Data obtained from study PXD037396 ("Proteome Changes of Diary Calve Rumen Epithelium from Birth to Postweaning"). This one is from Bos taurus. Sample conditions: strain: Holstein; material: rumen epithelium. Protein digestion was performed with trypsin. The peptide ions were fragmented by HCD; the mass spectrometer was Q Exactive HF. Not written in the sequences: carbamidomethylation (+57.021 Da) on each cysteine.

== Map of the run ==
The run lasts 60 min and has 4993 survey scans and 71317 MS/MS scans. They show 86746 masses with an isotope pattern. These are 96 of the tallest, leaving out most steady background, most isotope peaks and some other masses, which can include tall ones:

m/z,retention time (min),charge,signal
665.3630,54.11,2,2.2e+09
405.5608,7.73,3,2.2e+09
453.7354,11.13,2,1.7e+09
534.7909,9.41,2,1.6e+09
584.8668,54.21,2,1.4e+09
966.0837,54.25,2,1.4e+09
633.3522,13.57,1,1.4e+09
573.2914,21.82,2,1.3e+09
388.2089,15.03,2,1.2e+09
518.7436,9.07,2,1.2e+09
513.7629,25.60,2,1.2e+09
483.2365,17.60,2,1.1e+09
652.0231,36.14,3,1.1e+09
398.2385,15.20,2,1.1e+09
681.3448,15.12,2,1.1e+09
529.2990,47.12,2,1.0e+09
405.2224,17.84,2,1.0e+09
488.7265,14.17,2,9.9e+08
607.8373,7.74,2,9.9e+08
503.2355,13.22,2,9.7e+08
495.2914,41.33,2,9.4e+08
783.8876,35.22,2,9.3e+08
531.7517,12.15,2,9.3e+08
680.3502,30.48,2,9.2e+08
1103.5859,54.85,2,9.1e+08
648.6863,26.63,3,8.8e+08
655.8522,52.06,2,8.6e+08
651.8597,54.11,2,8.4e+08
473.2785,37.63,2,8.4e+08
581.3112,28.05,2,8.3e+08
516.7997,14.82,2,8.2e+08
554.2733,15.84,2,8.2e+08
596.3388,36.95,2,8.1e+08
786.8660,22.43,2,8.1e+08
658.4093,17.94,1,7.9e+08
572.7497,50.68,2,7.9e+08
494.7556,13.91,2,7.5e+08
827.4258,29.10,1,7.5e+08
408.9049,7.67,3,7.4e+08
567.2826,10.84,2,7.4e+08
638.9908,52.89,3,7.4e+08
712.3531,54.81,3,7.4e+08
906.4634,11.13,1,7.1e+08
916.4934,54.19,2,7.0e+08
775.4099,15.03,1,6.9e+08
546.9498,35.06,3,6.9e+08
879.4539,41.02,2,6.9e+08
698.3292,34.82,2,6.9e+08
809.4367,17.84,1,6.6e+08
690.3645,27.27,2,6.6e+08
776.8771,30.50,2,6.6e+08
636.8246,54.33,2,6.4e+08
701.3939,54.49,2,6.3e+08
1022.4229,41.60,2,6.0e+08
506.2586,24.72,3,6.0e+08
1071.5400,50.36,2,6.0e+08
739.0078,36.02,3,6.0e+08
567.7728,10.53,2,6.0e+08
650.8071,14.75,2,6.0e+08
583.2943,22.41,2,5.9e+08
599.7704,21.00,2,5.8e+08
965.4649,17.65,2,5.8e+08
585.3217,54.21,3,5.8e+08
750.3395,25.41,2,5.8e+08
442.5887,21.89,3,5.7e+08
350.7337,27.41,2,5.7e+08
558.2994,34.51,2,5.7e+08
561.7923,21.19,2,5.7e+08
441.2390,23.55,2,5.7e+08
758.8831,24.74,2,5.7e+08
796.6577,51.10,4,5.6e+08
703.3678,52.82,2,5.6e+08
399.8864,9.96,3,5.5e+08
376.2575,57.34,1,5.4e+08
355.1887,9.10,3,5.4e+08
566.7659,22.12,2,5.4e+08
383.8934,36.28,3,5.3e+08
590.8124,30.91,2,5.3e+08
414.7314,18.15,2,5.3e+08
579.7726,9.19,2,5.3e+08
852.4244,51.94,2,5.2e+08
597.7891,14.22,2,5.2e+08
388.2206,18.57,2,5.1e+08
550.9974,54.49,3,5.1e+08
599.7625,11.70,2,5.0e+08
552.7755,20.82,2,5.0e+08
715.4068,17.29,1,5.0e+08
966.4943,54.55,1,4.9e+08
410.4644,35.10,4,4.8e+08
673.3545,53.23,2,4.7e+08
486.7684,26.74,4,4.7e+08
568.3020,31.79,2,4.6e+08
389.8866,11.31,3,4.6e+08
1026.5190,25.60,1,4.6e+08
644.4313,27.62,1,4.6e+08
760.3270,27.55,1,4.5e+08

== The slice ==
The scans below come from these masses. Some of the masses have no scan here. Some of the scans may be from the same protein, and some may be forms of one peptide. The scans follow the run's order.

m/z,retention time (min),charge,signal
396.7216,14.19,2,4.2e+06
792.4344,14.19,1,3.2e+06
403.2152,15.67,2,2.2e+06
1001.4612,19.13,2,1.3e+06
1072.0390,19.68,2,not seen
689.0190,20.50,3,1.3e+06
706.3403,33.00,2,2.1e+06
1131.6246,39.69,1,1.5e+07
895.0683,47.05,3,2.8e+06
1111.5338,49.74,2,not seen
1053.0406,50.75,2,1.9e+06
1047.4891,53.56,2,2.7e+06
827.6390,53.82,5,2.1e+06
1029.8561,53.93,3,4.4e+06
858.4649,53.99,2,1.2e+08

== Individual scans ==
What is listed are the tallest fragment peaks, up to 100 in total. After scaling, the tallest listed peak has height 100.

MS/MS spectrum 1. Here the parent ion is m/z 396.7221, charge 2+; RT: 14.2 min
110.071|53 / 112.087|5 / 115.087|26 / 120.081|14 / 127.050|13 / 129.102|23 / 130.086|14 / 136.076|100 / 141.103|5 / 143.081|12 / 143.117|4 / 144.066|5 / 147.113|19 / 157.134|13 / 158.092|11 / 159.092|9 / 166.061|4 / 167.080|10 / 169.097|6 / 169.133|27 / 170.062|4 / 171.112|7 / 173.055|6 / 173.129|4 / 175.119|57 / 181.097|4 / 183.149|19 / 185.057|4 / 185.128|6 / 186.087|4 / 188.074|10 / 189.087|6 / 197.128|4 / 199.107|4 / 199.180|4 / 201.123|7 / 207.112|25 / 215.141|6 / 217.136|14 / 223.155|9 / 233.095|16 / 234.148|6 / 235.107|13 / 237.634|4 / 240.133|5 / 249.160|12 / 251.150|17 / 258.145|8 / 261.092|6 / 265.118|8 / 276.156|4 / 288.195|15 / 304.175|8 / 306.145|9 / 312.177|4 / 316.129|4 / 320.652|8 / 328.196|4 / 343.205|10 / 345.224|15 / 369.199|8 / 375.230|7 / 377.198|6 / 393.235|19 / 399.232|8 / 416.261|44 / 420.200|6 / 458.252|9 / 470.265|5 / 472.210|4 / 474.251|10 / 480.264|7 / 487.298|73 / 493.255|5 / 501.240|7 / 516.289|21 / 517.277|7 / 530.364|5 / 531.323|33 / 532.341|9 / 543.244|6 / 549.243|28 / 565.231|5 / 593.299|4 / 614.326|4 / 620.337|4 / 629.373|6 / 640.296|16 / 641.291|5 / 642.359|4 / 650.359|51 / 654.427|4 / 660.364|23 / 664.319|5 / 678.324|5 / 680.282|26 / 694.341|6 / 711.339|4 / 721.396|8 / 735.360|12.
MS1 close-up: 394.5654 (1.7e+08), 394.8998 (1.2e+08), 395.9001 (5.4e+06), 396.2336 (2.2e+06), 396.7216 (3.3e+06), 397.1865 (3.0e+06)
Interpretation: AAYAAGIR (confidence 99%)
From: Uridine phosphorylase (UPP1, A5PJH9)
Matched peaks: {"y1 +R": 175.119, "y3 +GI": 345.224, "y4 +A": 416.261, "y5 +A": 487.298, "y6 +Y": 650.359, "y7 +A": 721.396, "b2 +AA": 143.081, "b3 +Y": 306.145, "y1-NH3": 158.092, "y3-NH3": 328.196, "y4-NH3": 399.232, "a2": 115.087, "immonium R-NH3": 112.087, "immonium Y": 136.076}
Probably mixed in: ALEYAPACHR [z=3] - b2 185.128, y2 312.177, y3 472.210, y4 543.244, y5 640.296, y6 711.339

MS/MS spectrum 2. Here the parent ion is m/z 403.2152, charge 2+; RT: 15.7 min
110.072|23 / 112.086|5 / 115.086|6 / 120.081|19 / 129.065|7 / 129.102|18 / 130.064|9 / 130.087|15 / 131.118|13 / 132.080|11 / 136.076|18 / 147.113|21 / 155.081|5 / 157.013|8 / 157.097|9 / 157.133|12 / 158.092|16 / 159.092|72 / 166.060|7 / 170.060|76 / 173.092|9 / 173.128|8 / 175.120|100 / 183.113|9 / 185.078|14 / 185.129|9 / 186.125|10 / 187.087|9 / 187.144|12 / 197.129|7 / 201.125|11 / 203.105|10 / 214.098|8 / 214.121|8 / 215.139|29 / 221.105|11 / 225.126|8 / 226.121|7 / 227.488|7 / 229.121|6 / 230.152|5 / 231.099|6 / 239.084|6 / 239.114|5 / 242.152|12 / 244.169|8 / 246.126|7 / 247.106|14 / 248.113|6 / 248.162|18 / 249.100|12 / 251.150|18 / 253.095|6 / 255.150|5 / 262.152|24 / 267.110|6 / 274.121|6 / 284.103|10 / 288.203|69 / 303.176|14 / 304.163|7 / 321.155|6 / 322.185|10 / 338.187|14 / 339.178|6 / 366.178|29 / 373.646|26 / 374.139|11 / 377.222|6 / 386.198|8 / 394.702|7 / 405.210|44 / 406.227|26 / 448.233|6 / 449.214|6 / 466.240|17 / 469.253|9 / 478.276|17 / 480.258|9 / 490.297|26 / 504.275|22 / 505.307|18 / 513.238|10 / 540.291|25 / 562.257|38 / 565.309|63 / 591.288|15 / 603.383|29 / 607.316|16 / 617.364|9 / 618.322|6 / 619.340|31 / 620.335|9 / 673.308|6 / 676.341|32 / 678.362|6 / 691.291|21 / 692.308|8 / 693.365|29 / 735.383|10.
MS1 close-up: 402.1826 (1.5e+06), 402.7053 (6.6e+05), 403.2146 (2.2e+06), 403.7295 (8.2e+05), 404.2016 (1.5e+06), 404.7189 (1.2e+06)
Interpretation: WNVSATK (confidence 90%)
From: Bifunctional glutamate/proline--tRNA ligase (EPRS1, A0AAA9TMZ2)
Matched peaks: {"y1 +K": 147.113, "y2 +T": 248.162, "y4 +SA": 406.227, "y5 +V": 505.307, "y6 +N": 619.340, "y1-H2O": 129.102, "y1-NH3": 130.087, "y2-H2O": 230.152, "b2-NH3": 284.103, "prec-NH3^2": 394.702, "immonium W": 159.092}

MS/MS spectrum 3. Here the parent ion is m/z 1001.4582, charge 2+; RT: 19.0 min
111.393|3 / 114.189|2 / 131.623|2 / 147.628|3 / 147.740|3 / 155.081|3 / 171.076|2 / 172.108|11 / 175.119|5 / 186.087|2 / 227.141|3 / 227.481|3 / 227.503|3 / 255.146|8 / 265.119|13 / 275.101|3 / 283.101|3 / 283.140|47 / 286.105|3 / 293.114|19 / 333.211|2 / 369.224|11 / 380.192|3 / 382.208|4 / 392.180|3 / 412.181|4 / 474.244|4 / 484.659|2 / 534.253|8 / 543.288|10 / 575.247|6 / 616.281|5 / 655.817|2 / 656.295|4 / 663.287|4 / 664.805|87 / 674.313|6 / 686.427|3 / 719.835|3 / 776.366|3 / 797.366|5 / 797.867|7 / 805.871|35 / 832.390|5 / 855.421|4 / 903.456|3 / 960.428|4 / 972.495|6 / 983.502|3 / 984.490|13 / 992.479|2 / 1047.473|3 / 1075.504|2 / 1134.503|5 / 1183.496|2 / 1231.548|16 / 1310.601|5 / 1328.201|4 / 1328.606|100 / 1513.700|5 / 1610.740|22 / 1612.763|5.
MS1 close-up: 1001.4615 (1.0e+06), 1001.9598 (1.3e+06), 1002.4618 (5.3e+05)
Interpretation: EYVPGQPPSSQSSDSSPPR (confidence 99%)
From: Bifunctional glutamate/proline--tRNA ligase (EPRS1, A0AAA9TMZ2)
Matched peaks: {"y1 +R": 175.119, "y3 +PP": 369.224, "y5 +SS": 543.288, "y8 +SSD": 832.390, "y9 +Q": 960.428, "y10 +S": 1047.473, "y11 +S": 1134.503, "y12 +P": 1231.548, "y12^2": 616.281, "y13 +P": 1328.606, "y13^2": 664.805, "y15 +GQ": 1513.700, "y16 +P": 1610.740, "y16^2": 805.871, "y17^2 +V": 855.421, "b2 +EY": 293.114, "b3 +V": 392.180, "b6 +PGQ": 674.313, "y2-NH3": 255.146, "y13-H2O": 1310.601, "y14-H2O^2": 719.835, "y16-NH3^2": 797.366, "b2-H2O": 275.101, "b6-H2O": 656.295, "a2": 265.119, "PG internal": 155.081, "GQ internal": 186.087, "PGQ internal": 283.140, "PGQP internal": 380.192, "VPGQ internal": 382.208, "y16-NH3^2 13C": 797.867}

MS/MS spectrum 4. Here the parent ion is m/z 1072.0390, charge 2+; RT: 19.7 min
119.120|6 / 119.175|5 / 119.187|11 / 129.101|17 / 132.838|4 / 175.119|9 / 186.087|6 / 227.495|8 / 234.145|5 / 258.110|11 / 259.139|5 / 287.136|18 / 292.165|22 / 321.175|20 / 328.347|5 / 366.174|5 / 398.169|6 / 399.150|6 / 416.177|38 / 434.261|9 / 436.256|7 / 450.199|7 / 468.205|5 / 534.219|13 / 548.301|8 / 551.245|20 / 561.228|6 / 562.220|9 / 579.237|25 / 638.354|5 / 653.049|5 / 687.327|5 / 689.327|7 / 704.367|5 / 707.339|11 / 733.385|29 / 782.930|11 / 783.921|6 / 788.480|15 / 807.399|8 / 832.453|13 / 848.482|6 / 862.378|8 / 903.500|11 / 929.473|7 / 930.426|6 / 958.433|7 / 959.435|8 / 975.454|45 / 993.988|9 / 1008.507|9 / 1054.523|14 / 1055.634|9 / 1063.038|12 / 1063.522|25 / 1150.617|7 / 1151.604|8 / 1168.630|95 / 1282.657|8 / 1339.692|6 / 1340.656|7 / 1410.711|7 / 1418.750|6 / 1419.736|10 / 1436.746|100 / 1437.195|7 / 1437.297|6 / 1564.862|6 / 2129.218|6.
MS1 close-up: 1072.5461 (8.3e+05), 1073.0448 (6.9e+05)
Interpretation: TGQEYKPGNPPAAVGQNISSK (confidence 99%)
From: Bifunctional glutamate/proline--tRNA ligase (EPRS1, A0AAA9TMZ2)
Matched peaks: {"y2 +SK": 234.145, "y3 +S": 321.175, "y4 +I": 434.261, "y5 +N": 548.301, "y7 +GQ": 733.385, "y8 +V": 832.453, "y9 +A": 903.500, "y12 +PPA": 1168.630, "y13 +N": 1282.657, "y14 +G": 1339.692, "y15 +P": 1436.746, "y16 +K": 1564.862, "y16^2": 782.930, "b3 +TGQ": 287.136, "b4 +E": 416.177, "b5 +Y": 579.237, "b6 +K": 707.339, "b9 +PGN": 975.454, "b14": 1410.711, "y1-H2O": 129.101, "y12-H2O": 1150.617, "y12-NH3": 1151.604, "y15-H2O": 1418.750, "y15-NH3": 1419.736, "b4-H2O": 398.169, "b4-NH3": 399.150, "b5-H2O": 561.228, "b5-NH3": 562.220, "b6-H2O": 689.327, "b9-NH3": 958.433, "a3": 259.139, "a5": 551.245, "prec-H2O^2": 1063.038, "prec-NH3^2": 1063.522, "GQ internal": 186.087, "QE internal": 258.110, "YK internal": 292.165, "PGNP internal": 366.174, "PPAAV internal": 436.256, "b9-NH3 13C": 959.435}

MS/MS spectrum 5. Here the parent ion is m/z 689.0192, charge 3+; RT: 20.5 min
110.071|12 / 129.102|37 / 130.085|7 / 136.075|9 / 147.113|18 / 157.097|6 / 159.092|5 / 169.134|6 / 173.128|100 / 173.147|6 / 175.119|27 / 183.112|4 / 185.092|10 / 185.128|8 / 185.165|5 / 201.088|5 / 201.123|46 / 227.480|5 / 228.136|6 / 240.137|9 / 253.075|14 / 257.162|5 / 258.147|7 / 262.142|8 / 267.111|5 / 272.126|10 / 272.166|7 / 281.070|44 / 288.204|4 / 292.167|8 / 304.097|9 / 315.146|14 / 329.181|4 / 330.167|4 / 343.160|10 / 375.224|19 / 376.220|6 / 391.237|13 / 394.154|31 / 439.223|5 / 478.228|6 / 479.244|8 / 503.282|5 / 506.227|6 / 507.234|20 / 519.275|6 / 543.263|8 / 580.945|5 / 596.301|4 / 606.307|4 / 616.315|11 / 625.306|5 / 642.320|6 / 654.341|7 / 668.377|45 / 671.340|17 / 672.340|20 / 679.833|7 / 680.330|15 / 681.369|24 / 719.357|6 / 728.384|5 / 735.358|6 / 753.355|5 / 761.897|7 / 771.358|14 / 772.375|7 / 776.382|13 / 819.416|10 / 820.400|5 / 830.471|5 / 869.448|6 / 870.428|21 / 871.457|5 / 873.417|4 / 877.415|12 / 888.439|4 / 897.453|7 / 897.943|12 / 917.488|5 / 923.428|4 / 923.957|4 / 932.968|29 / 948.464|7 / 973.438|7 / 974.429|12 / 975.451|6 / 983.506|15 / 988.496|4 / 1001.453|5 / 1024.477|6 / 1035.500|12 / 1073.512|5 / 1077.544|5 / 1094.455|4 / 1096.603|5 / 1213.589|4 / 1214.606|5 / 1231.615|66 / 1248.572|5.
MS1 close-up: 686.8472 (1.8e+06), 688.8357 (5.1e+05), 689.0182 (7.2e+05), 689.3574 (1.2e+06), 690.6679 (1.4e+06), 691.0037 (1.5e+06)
Interpretation: SLAGVDYKPVSATGAEEKDK (confidence 99%)
From: Bifunctional glutamate/proline--tRNA ligase (EPRS1, A0AAA9TMZ2)
Matched peaks: {"y1 +K": 147.113, "y2 +D": 262.142, "y4 +EK": 519.275, "y6 +AE": 719.357, "y7 +G": 776.382, "y8 +T": 877.415, "y8^2": 439.223, "y9 +A": 948.464, "y10 +S": 1035.500, "y12 +PV": 1231.615, "y12^2": 616.315, "y14^2 +YK": 761.897, "y15^2 +D": 819.416, "y17^2 +GV": 897.453, "y18^2 +A": 932.968, "b2 +SL": 201.123, "b4 +AG": 329.181, "y1-H2O": 129.102, "y1-NH3": 130.085, "y12-H2O": 1213.589, "y12-NH3": 1214.606, "y17-H2O^2": 888.439, "y18-H2O^2": 923.957, "b2-H2O": 183.112, "a2": 173.128, "AGV internal": 228.136, "VSA-H2O internal": 240.137, "VSA internal": 258.147, "GVD internal": 272.126, "AGVD internal": 343.160, "immonium Y": 136.075}

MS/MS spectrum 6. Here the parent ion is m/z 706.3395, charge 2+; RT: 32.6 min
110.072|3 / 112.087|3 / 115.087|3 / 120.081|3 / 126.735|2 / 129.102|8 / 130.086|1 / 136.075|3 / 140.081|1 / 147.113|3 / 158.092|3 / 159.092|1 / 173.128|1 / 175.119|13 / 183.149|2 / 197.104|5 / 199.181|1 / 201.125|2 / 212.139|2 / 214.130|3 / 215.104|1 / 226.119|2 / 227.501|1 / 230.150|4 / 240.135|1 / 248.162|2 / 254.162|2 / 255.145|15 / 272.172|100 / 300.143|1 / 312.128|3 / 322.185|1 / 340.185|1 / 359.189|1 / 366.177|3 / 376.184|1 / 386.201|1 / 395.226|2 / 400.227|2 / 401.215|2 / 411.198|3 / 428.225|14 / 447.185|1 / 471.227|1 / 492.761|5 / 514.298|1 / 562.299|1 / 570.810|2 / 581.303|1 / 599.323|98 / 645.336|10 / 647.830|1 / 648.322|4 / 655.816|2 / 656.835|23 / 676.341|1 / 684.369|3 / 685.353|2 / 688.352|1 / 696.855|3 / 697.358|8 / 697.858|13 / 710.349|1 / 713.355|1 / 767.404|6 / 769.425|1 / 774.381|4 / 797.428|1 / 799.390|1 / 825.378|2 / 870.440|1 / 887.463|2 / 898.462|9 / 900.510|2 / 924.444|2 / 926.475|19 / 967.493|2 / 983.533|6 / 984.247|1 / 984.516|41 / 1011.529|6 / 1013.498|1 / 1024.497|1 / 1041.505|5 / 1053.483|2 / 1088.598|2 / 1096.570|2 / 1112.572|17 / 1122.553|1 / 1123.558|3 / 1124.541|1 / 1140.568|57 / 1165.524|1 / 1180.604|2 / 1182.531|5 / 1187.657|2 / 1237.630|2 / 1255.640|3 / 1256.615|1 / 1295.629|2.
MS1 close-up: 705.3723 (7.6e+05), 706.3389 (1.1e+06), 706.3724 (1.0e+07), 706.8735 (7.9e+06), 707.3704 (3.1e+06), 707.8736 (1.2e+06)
Interpretation: TKEEVDEWFTK (confidence 90%)
From: mRNA turnover protein 4 homolog (MRTO4, A4FV84)
Matched peaks: {"y1 +K": 147.113, "y2 +T": 248.162, "y3 +F": 395.226, "y4 +W": 581.303, "y5 +E": 710.349, "y6 +D": 825.378, "y7 +V": 924.444, "y8 +E": 1053.483, "y9 +E": 1182.531, "y10^2 +K": 655.816, "b2 +TK": 230.150, "b3 +E": 359.189, "y1-H2O": 129.102, "y1-NH3": 130.086, "b2-H2O": 212.139, "immonium F": 120.081, "immonium W": 159.092}

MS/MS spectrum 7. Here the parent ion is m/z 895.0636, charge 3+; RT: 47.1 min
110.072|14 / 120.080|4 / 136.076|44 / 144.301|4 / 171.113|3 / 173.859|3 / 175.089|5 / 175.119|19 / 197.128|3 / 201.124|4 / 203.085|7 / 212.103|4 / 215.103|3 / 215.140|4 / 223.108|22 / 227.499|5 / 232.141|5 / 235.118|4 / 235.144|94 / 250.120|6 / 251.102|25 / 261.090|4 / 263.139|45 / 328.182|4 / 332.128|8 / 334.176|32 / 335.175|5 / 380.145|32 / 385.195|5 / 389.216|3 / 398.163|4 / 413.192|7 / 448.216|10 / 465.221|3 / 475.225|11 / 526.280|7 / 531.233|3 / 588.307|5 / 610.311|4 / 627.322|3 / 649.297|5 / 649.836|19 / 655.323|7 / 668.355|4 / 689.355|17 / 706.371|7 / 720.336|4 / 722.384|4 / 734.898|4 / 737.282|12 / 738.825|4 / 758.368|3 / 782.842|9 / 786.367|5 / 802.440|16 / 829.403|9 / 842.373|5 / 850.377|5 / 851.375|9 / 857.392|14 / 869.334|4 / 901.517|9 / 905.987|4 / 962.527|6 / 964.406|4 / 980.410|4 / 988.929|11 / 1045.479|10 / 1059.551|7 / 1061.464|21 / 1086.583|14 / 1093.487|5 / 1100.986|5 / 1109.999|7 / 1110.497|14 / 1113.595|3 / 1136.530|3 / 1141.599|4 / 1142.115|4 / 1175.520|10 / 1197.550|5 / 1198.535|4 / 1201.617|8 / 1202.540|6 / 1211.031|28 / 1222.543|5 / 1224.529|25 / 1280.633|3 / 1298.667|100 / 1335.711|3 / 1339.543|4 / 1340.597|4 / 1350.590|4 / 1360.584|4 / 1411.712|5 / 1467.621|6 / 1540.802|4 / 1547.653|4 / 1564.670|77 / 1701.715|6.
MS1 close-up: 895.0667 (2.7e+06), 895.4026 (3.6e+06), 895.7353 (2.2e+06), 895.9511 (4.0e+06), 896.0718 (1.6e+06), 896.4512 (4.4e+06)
Interpretation: YVAMELGFAHPGADYPNICEGTDR (confidence 99%)
From: Uridine phosphorylase (UPP1, A5PJH9)
Matched peaks: {"y1 +R": 175.119, "y4 +GTD": 448.216, "y6 +CE": 737.282, "y7 +I": 850.377, "y8 +N": 964.406, "y9 +P": 1061.464, "y9^2": 531.233, "y10 +Y": 1224.529, "y11 +D": 1339.543, "y13 +GA": 1467.621, "y14 +P": 1564.670, "y14^2": 782.842, "y15 +H": 1701.715, "y15^2": 851.375, "y18^2 +GFA": 988.929, "y19^2 +L": 1045.479, "y20^2 +E": 1109.999, "y21^2 +M": 1175.520, "y22^2 +A": 1211.031, "b2 +YV": 263.139, "b3 +A": 334.176, "b4 +M": 465.221, "b22^2": 1197.550, "y14-NH3": 1547.653, "y15-H2O^2": 842.373, "y18-NH3^2": 980.410, "y20-H2O^2": 1100.986, "y22-NH3^2": 1202.540, "a2": 235.144, "VA internal": 171.113, "AM-CO internal": 175.089, "AM internal": 203.085, "PN internal": 212.103, "HP internal": 235.118, "ME internal": 261.090, "AME internal": 332.128, "LGFA internal": 389.216, "GFAH internal": 413.192, "immonium H": 110.072, "immonium F": 120.080, "immonium Y": 136.076, "y20^2 13C": 1110.497}

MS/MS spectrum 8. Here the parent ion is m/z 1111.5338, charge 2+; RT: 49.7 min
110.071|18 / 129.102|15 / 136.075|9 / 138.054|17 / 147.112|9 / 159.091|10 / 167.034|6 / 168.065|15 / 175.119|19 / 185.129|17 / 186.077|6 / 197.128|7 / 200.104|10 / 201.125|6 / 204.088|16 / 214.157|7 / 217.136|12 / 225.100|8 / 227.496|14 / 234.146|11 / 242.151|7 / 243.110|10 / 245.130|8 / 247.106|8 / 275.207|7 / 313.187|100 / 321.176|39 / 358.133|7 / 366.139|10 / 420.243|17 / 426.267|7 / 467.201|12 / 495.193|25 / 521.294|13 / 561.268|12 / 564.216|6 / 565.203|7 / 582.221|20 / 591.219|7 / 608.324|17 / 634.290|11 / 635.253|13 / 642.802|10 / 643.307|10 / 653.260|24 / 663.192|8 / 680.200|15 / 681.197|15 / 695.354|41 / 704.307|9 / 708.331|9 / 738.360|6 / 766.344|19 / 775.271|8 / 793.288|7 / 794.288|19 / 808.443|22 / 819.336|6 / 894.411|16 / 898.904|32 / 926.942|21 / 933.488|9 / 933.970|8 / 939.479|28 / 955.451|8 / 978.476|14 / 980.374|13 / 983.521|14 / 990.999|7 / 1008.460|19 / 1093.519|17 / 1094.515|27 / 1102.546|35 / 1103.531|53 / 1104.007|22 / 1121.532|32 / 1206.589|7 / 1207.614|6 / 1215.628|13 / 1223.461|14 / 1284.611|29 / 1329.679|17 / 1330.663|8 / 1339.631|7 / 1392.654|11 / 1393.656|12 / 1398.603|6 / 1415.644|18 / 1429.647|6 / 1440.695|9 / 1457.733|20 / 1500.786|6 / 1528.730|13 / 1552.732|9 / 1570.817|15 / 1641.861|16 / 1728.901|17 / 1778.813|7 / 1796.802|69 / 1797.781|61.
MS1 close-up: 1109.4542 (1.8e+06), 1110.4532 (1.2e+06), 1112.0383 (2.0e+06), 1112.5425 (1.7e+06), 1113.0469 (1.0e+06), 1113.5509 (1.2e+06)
Interpretation: IAQIPFCGEIDCEDWIKK (confidence 99%)
From: Bifunctional glutamate/proline--tRNA ligase (EPRS1, A0AAA9TMZ2)
Matched peaks: {"y1 +K": 147.112, "y2 +K": 275.207, "y7": 978.476, "y8 +D": 1093.519, "y9 +I": 1206.589, "y11 +GE": 1392.654, "y14 +PFC": 1796.802, "y14^2": 898.904, "y15^2 +I": 955.451, "b2 +IA": 185.129, "b3 +Q": 313.187, "b4 +I": 426.267, "y1-H2O": 129.102, "y14-H2O": 1778.813, "prec-H2O^2": 1102.546, "PFCGEI internal": 704.307, "immonium W": 159.091, "y11 13C": 1393.656}

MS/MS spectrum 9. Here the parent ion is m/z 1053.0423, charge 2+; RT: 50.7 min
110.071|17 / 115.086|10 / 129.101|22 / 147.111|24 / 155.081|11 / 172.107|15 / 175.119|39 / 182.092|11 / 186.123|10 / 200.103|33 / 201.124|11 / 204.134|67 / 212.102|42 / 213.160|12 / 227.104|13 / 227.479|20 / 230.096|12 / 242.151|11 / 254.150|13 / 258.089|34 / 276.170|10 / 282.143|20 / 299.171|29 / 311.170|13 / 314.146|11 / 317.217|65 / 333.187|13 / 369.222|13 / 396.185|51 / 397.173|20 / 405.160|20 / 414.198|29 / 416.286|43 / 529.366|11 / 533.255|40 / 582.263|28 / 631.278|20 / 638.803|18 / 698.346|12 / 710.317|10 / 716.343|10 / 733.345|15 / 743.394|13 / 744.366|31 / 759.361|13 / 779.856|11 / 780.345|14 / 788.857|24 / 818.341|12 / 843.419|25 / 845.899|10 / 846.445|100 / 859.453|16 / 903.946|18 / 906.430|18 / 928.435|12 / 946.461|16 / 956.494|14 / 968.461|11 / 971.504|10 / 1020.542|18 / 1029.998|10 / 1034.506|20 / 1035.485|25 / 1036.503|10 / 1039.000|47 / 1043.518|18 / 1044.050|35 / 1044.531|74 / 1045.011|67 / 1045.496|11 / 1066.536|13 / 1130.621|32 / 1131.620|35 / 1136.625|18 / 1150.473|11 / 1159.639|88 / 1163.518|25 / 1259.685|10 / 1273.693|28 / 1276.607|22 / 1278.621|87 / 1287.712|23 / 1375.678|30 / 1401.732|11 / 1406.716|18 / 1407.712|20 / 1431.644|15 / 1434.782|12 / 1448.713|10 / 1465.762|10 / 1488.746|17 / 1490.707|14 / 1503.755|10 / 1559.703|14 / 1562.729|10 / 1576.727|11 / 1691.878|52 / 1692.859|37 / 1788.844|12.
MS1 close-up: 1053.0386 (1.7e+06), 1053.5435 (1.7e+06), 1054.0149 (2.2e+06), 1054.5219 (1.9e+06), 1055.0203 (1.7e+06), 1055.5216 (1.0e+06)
Interpretation: QAVDPCFKPEFEQIVLGK (confidence 99%)
From: Uridine phosphorylase (UPP1, A5PJH9)
Matched peaks: {"y1 +K": 147.111, "y2 +G": 204.134, "y3 +L": 317.217, "y4 +V": 416.286, "y5 +I": 529.366, "y10": 1159.639, "y11 +K": 1287.712, "y12 +F": 1434.782, "y14 +PC": 1691.878, "y14^2": 846.445, "y15^2 +D": 903.946, "b2 +QA": 200.103, "b3 +V": 299.171, "b4 +D": 414.198, "b7 +PCF": 818.341, "b8 +K": 946.461, "b9 +P": 1043.518, "b13": 1576.727, "b13^2": 788.857, "b15 +IV": 1788.844, "y1-H2O": 129.101, "y2-H2O": 186.123, "b2-H2O": 182.092, "b3-NH3": 282.143, "b4-H2O": 396.185, "b4-NH3": 397.173, "b8-H2O": 928.435, "b12-NH3": 1431.644, "b13-NH3": 1559.703, "b13-H2O^2": 779.856, "b13-NH3^2": 780.345, "a2": 172.107, "prec-H2O^2": 1044.050, "prec-NH3^2": 1044.531, "IV internal": 213.160, "PE internal": 227.104, "PC-CO internal": 230.096, "QI internal": 242.151, "PC internal": 258.089, "FK internal": 276.170, "PCF internal": 405.160, "PCFK internal": 533.255}

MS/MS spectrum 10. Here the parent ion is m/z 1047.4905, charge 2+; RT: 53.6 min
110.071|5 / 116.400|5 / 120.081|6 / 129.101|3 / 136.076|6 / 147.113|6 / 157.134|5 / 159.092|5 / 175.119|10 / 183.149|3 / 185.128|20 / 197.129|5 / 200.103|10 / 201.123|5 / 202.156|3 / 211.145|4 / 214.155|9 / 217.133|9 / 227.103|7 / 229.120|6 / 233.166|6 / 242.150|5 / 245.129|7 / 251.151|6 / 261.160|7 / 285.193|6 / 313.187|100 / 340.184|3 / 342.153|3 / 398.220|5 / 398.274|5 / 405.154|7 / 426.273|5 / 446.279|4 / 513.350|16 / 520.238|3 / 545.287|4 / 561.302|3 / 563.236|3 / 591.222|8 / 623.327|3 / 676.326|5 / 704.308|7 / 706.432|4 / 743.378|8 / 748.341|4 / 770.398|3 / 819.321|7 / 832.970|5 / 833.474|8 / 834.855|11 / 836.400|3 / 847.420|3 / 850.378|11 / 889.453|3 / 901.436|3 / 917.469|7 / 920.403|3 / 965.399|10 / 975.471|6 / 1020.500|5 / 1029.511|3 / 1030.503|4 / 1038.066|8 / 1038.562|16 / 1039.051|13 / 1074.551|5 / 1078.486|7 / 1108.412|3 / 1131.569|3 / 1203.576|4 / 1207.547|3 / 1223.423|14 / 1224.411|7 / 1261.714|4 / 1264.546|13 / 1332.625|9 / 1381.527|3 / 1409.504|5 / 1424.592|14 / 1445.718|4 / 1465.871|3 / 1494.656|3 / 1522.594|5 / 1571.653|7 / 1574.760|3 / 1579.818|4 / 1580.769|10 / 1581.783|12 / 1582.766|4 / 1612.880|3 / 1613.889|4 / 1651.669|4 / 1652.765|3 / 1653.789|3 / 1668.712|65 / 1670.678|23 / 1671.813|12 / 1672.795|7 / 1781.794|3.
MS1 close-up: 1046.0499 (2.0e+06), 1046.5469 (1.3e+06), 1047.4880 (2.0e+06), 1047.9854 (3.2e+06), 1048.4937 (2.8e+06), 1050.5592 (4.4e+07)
Relative to scan 8, the neutral mass is about 128.09 Da lighter. Shared peaks include scan 8's b2, b3, b4 and y1. Moved by the same mass, divided by the ion's charge: scan 8's y7 to 850.378 (y6 here), y9 to 1078.486 (y8 here), y11 to 1264.546 (y10 here), y14 to 1668.712 (y13 here), y14^2 to 834.855 (y13^2 here).
Interpretation: IAQIPFCGEIDCEDWIK (confidence 99%)
From: Bifunctional glutamate/proline--tRNA ligase (EPRS1, A0AAA9TMZ2)
Matched peaks: {"y1 +K": 147.113, "y3 +WI": 446.279, "y4 +D": 561.302, "y6 +CE": 850.378, "y7 +D": 965.399, "y8 +I": 1078.486, "y9 +E": 1207.547, "y10 +G": 1264.546, "y11 +C": 1424.592, "y12 +F": 1571.653, "y13 +P": 1668.712, "y13^2": 834.855, "y14 +I": 1781.794, "b2 +IA": 185.128, "b3 +Q": 313.187, "b4 +I": 426.273, "y1-H2O": 129.101, "y13-NH3": 1651.669, "a2": 157.134, "a3": 285.193, "a4": 398.274, "PFCGE internal": 591.222, "PFCGEI internal": 704.308, "immonium F": 120.081, "immonium W": 159.092}

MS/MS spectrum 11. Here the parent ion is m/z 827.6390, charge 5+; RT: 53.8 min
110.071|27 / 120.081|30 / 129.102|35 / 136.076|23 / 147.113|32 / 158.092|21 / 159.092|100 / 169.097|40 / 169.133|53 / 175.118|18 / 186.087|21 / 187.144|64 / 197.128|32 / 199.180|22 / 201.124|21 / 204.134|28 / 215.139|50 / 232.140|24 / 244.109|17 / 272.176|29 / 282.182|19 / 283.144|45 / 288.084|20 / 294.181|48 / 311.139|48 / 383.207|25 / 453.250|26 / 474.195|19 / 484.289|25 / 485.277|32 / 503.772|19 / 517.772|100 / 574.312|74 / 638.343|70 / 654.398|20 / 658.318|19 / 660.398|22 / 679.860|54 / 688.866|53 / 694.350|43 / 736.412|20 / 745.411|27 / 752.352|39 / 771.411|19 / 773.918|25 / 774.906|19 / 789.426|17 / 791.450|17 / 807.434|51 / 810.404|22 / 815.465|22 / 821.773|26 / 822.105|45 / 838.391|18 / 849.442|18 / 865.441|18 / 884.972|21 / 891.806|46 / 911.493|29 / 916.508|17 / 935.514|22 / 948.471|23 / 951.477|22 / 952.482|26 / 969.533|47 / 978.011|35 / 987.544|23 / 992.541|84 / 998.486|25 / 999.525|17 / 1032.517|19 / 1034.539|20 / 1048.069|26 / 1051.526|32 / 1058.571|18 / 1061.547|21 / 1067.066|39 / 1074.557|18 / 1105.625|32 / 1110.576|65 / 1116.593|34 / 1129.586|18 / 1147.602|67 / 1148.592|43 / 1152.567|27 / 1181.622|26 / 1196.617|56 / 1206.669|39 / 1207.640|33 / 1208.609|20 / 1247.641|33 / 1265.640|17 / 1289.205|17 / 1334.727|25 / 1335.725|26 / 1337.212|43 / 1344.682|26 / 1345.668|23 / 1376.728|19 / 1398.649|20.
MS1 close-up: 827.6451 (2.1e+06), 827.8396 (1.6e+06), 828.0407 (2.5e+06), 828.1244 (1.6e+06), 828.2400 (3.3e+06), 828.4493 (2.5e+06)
Interpretation: ITWLAETEHALPVPAICVTYEHLITKPVLGKDEDFK (confidence 90%)
From: Bifunctional glutamate/proline--tRNA ligase (EPRS1, A0AAA9TMZ2)
Matched peaks: {"y1 +K": 147.113, "y2 +F": 294.181, "y7": 838.391, "y8 +L": 951.477, "y10 +PV": 1147.602, "y10^2": 574.312, "y10^3": 383.207, "y11^2 +K": 638.343, "y12 +T": 1376.728, "y12^2": 688.866, "y13^2 +I": 745.411, "y18^2": 1067.066, "y19^2 +V": 1116.593, "y20^2 +C": 1196.617, "y23^2 +PAI": 1337.212, "y23^3": 891.806, "y32^3": 1207.640, "b2 +IT": 215.139, "b10": 1152.567, "b11 +L": 1265.640, "y1-H2O": 129.102, "y9-H2O": 1032.517, "y10-H2O": 1129.586, "y12-H2O^2": 679.860, "y13-H2O^2": 736.412, "y18-NH3^2": 1058.571, "b2-H2O": 197.128, "b11-H2O": 1247.641, "b12-H2O": 1344.682, "b18-H2O^2": 992.541, "a2": 187.144, "PA internal": 169.097, "VT internal": 201.124, "ALP internal": 282.182, "immonium H": 110.071, "immonium F": 120.081, "immonium Y": 136.076, "immonium W": 159.092, "y8 13C": 952.482}

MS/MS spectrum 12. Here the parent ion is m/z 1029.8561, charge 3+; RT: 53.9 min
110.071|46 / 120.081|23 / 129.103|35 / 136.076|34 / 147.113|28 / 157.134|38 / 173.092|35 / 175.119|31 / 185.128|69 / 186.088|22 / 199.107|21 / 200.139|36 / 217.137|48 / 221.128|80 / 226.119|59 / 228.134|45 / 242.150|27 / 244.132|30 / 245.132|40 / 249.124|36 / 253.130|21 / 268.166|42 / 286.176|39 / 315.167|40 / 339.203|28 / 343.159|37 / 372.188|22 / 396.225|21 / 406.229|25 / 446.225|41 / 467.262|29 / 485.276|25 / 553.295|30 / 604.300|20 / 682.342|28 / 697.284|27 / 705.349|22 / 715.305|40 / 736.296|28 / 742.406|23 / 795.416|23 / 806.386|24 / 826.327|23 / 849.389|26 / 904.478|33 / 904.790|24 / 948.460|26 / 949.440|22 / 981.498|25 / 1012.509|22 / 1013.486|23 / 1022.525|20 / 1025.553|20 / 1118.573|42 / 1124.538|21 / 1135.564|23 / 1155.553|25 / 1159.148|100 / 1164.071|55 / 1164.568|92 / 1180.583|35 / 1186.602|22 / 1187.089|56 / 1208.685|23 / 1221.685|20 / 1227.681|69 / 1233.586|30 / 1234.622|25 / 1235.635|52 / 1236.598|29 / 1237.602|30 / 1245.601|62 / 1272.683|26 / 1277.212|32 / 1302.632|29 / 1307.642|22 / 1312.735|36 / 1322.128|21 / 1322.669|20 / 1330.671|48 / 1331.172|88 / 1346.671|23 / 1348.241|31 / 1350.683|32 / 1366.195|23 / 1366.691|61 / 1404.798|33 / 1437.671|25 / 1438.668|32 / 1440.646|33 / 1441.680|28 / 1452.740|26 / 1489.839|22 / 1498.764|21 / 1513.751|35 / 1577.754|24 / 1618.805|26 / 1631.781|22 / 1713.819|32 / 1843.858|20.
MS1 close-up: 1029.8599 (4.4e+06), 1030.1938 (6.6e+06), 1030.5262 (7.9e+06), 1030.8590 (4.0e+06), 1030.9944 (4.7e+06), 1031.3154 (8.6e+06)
Interpretation: IATAAGLYGSNLLEHTEIDHWLEFSATK (confidence 99%)
From: Bifunctional glutamate/proline--tRNA ligase (EPRS1, A0AAA9TMZ2)
Matched peaks: {"y1 +K": 147.113, "y4 +SAT": 406.229, "y5 +F": 553.295, "y6 +E": 682.342, "y7 +L": 795.416, "y8 +W": 981.498, "y9 +H": 1118.573, "y10 +D": 1233.586, "y11 +I": 1346.671, "y14 +HTE": 1713.819, "y19^2": 1135.564, "y20^2 +G": 1164.071, "y21^2 +Y": 1245.601, "y23^2 +GL": 1330.671, "y24^2 +A": 1366.195, "b2 +IA": 185.128, "b3 +T": 286.176, "b6 +AAG": 485.276, "y1-H2O": 129.103, "y20-NH3^2": 1155.553, "y21-H2O^2": 1236.598, "y23-NH3^2": 1322.128, "b3-H2O": 268.166, "b4-H2O": 339.203, "b6-H2O": 467.262, "b13-H2O": 1227.681, "a2": 157.134, "AGL internal": 242.150, "SNL internal": 315.167, "GSNL internal": 372.188, "immonium H": 110.071, "immonium F": 120.081, "immonium Y": 136.076, "y20^2 13C": 1164.568, "y23^2 13C": 1331.172, "y24^2 13C": 1366.691}

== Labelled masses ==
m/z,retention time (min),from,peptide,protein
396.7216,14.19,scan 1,AAYAAGIR,UPP1
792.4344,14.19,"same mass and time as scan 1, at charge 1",AAYAAGIR,UPP1
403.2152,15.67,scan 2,WNVSATK,EPRS1
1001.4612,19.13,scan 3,EYVPGQPPSSQSSDSSPPR,EPRS1
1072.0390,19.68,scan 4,TGQEYKPGNPPAAVGQNISSK,EPRS1
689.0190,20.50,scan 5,SLAGVDYKPVSATGAEEKDK,EPRS1
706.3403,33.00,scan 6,TKEEVDEWFTK,MRTO4
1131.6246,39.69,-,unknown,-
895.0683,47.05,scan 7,YVAMELGFAHPGADYPNICEGTDR,UPP1
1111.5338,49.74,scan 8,IAQIPFCGEIDCEDWIKK,EPRS1
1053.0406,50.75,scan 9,QAVDPCFKPEFEQIVLGK,UPP1
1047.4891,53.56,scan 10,IAQIPFCGEIDCEDWIK,EPRS1
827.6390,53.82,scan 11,ITWLAETEHALPVPAICVTYEHLITKPVLGKDEDFK,EPRS1
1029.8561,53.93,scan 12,IATAAGLYGSNLLEHTEIDHWLEFSATK,EPRS1
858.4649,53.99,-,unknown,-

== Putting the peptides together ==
- Scans 1, 7 and 9: 3 peptides of Uridine phosphorylase (UPP1, A5PJH9). These scans cover residues 70-93, 156-173 and 237-244 of its 309 residues.
- Scans 2, 3, 4, 5, 8, 10, 11 and 12: 8 peptides of Bifunctional glutamate/proline--tRNA ligase (EPRS1, A0AAA9TMZ2). These scans cover residues 61-88, 167-173, 614-649, 801-821, 877-895, 950-969 and 1448-1465 of its 1518 residues.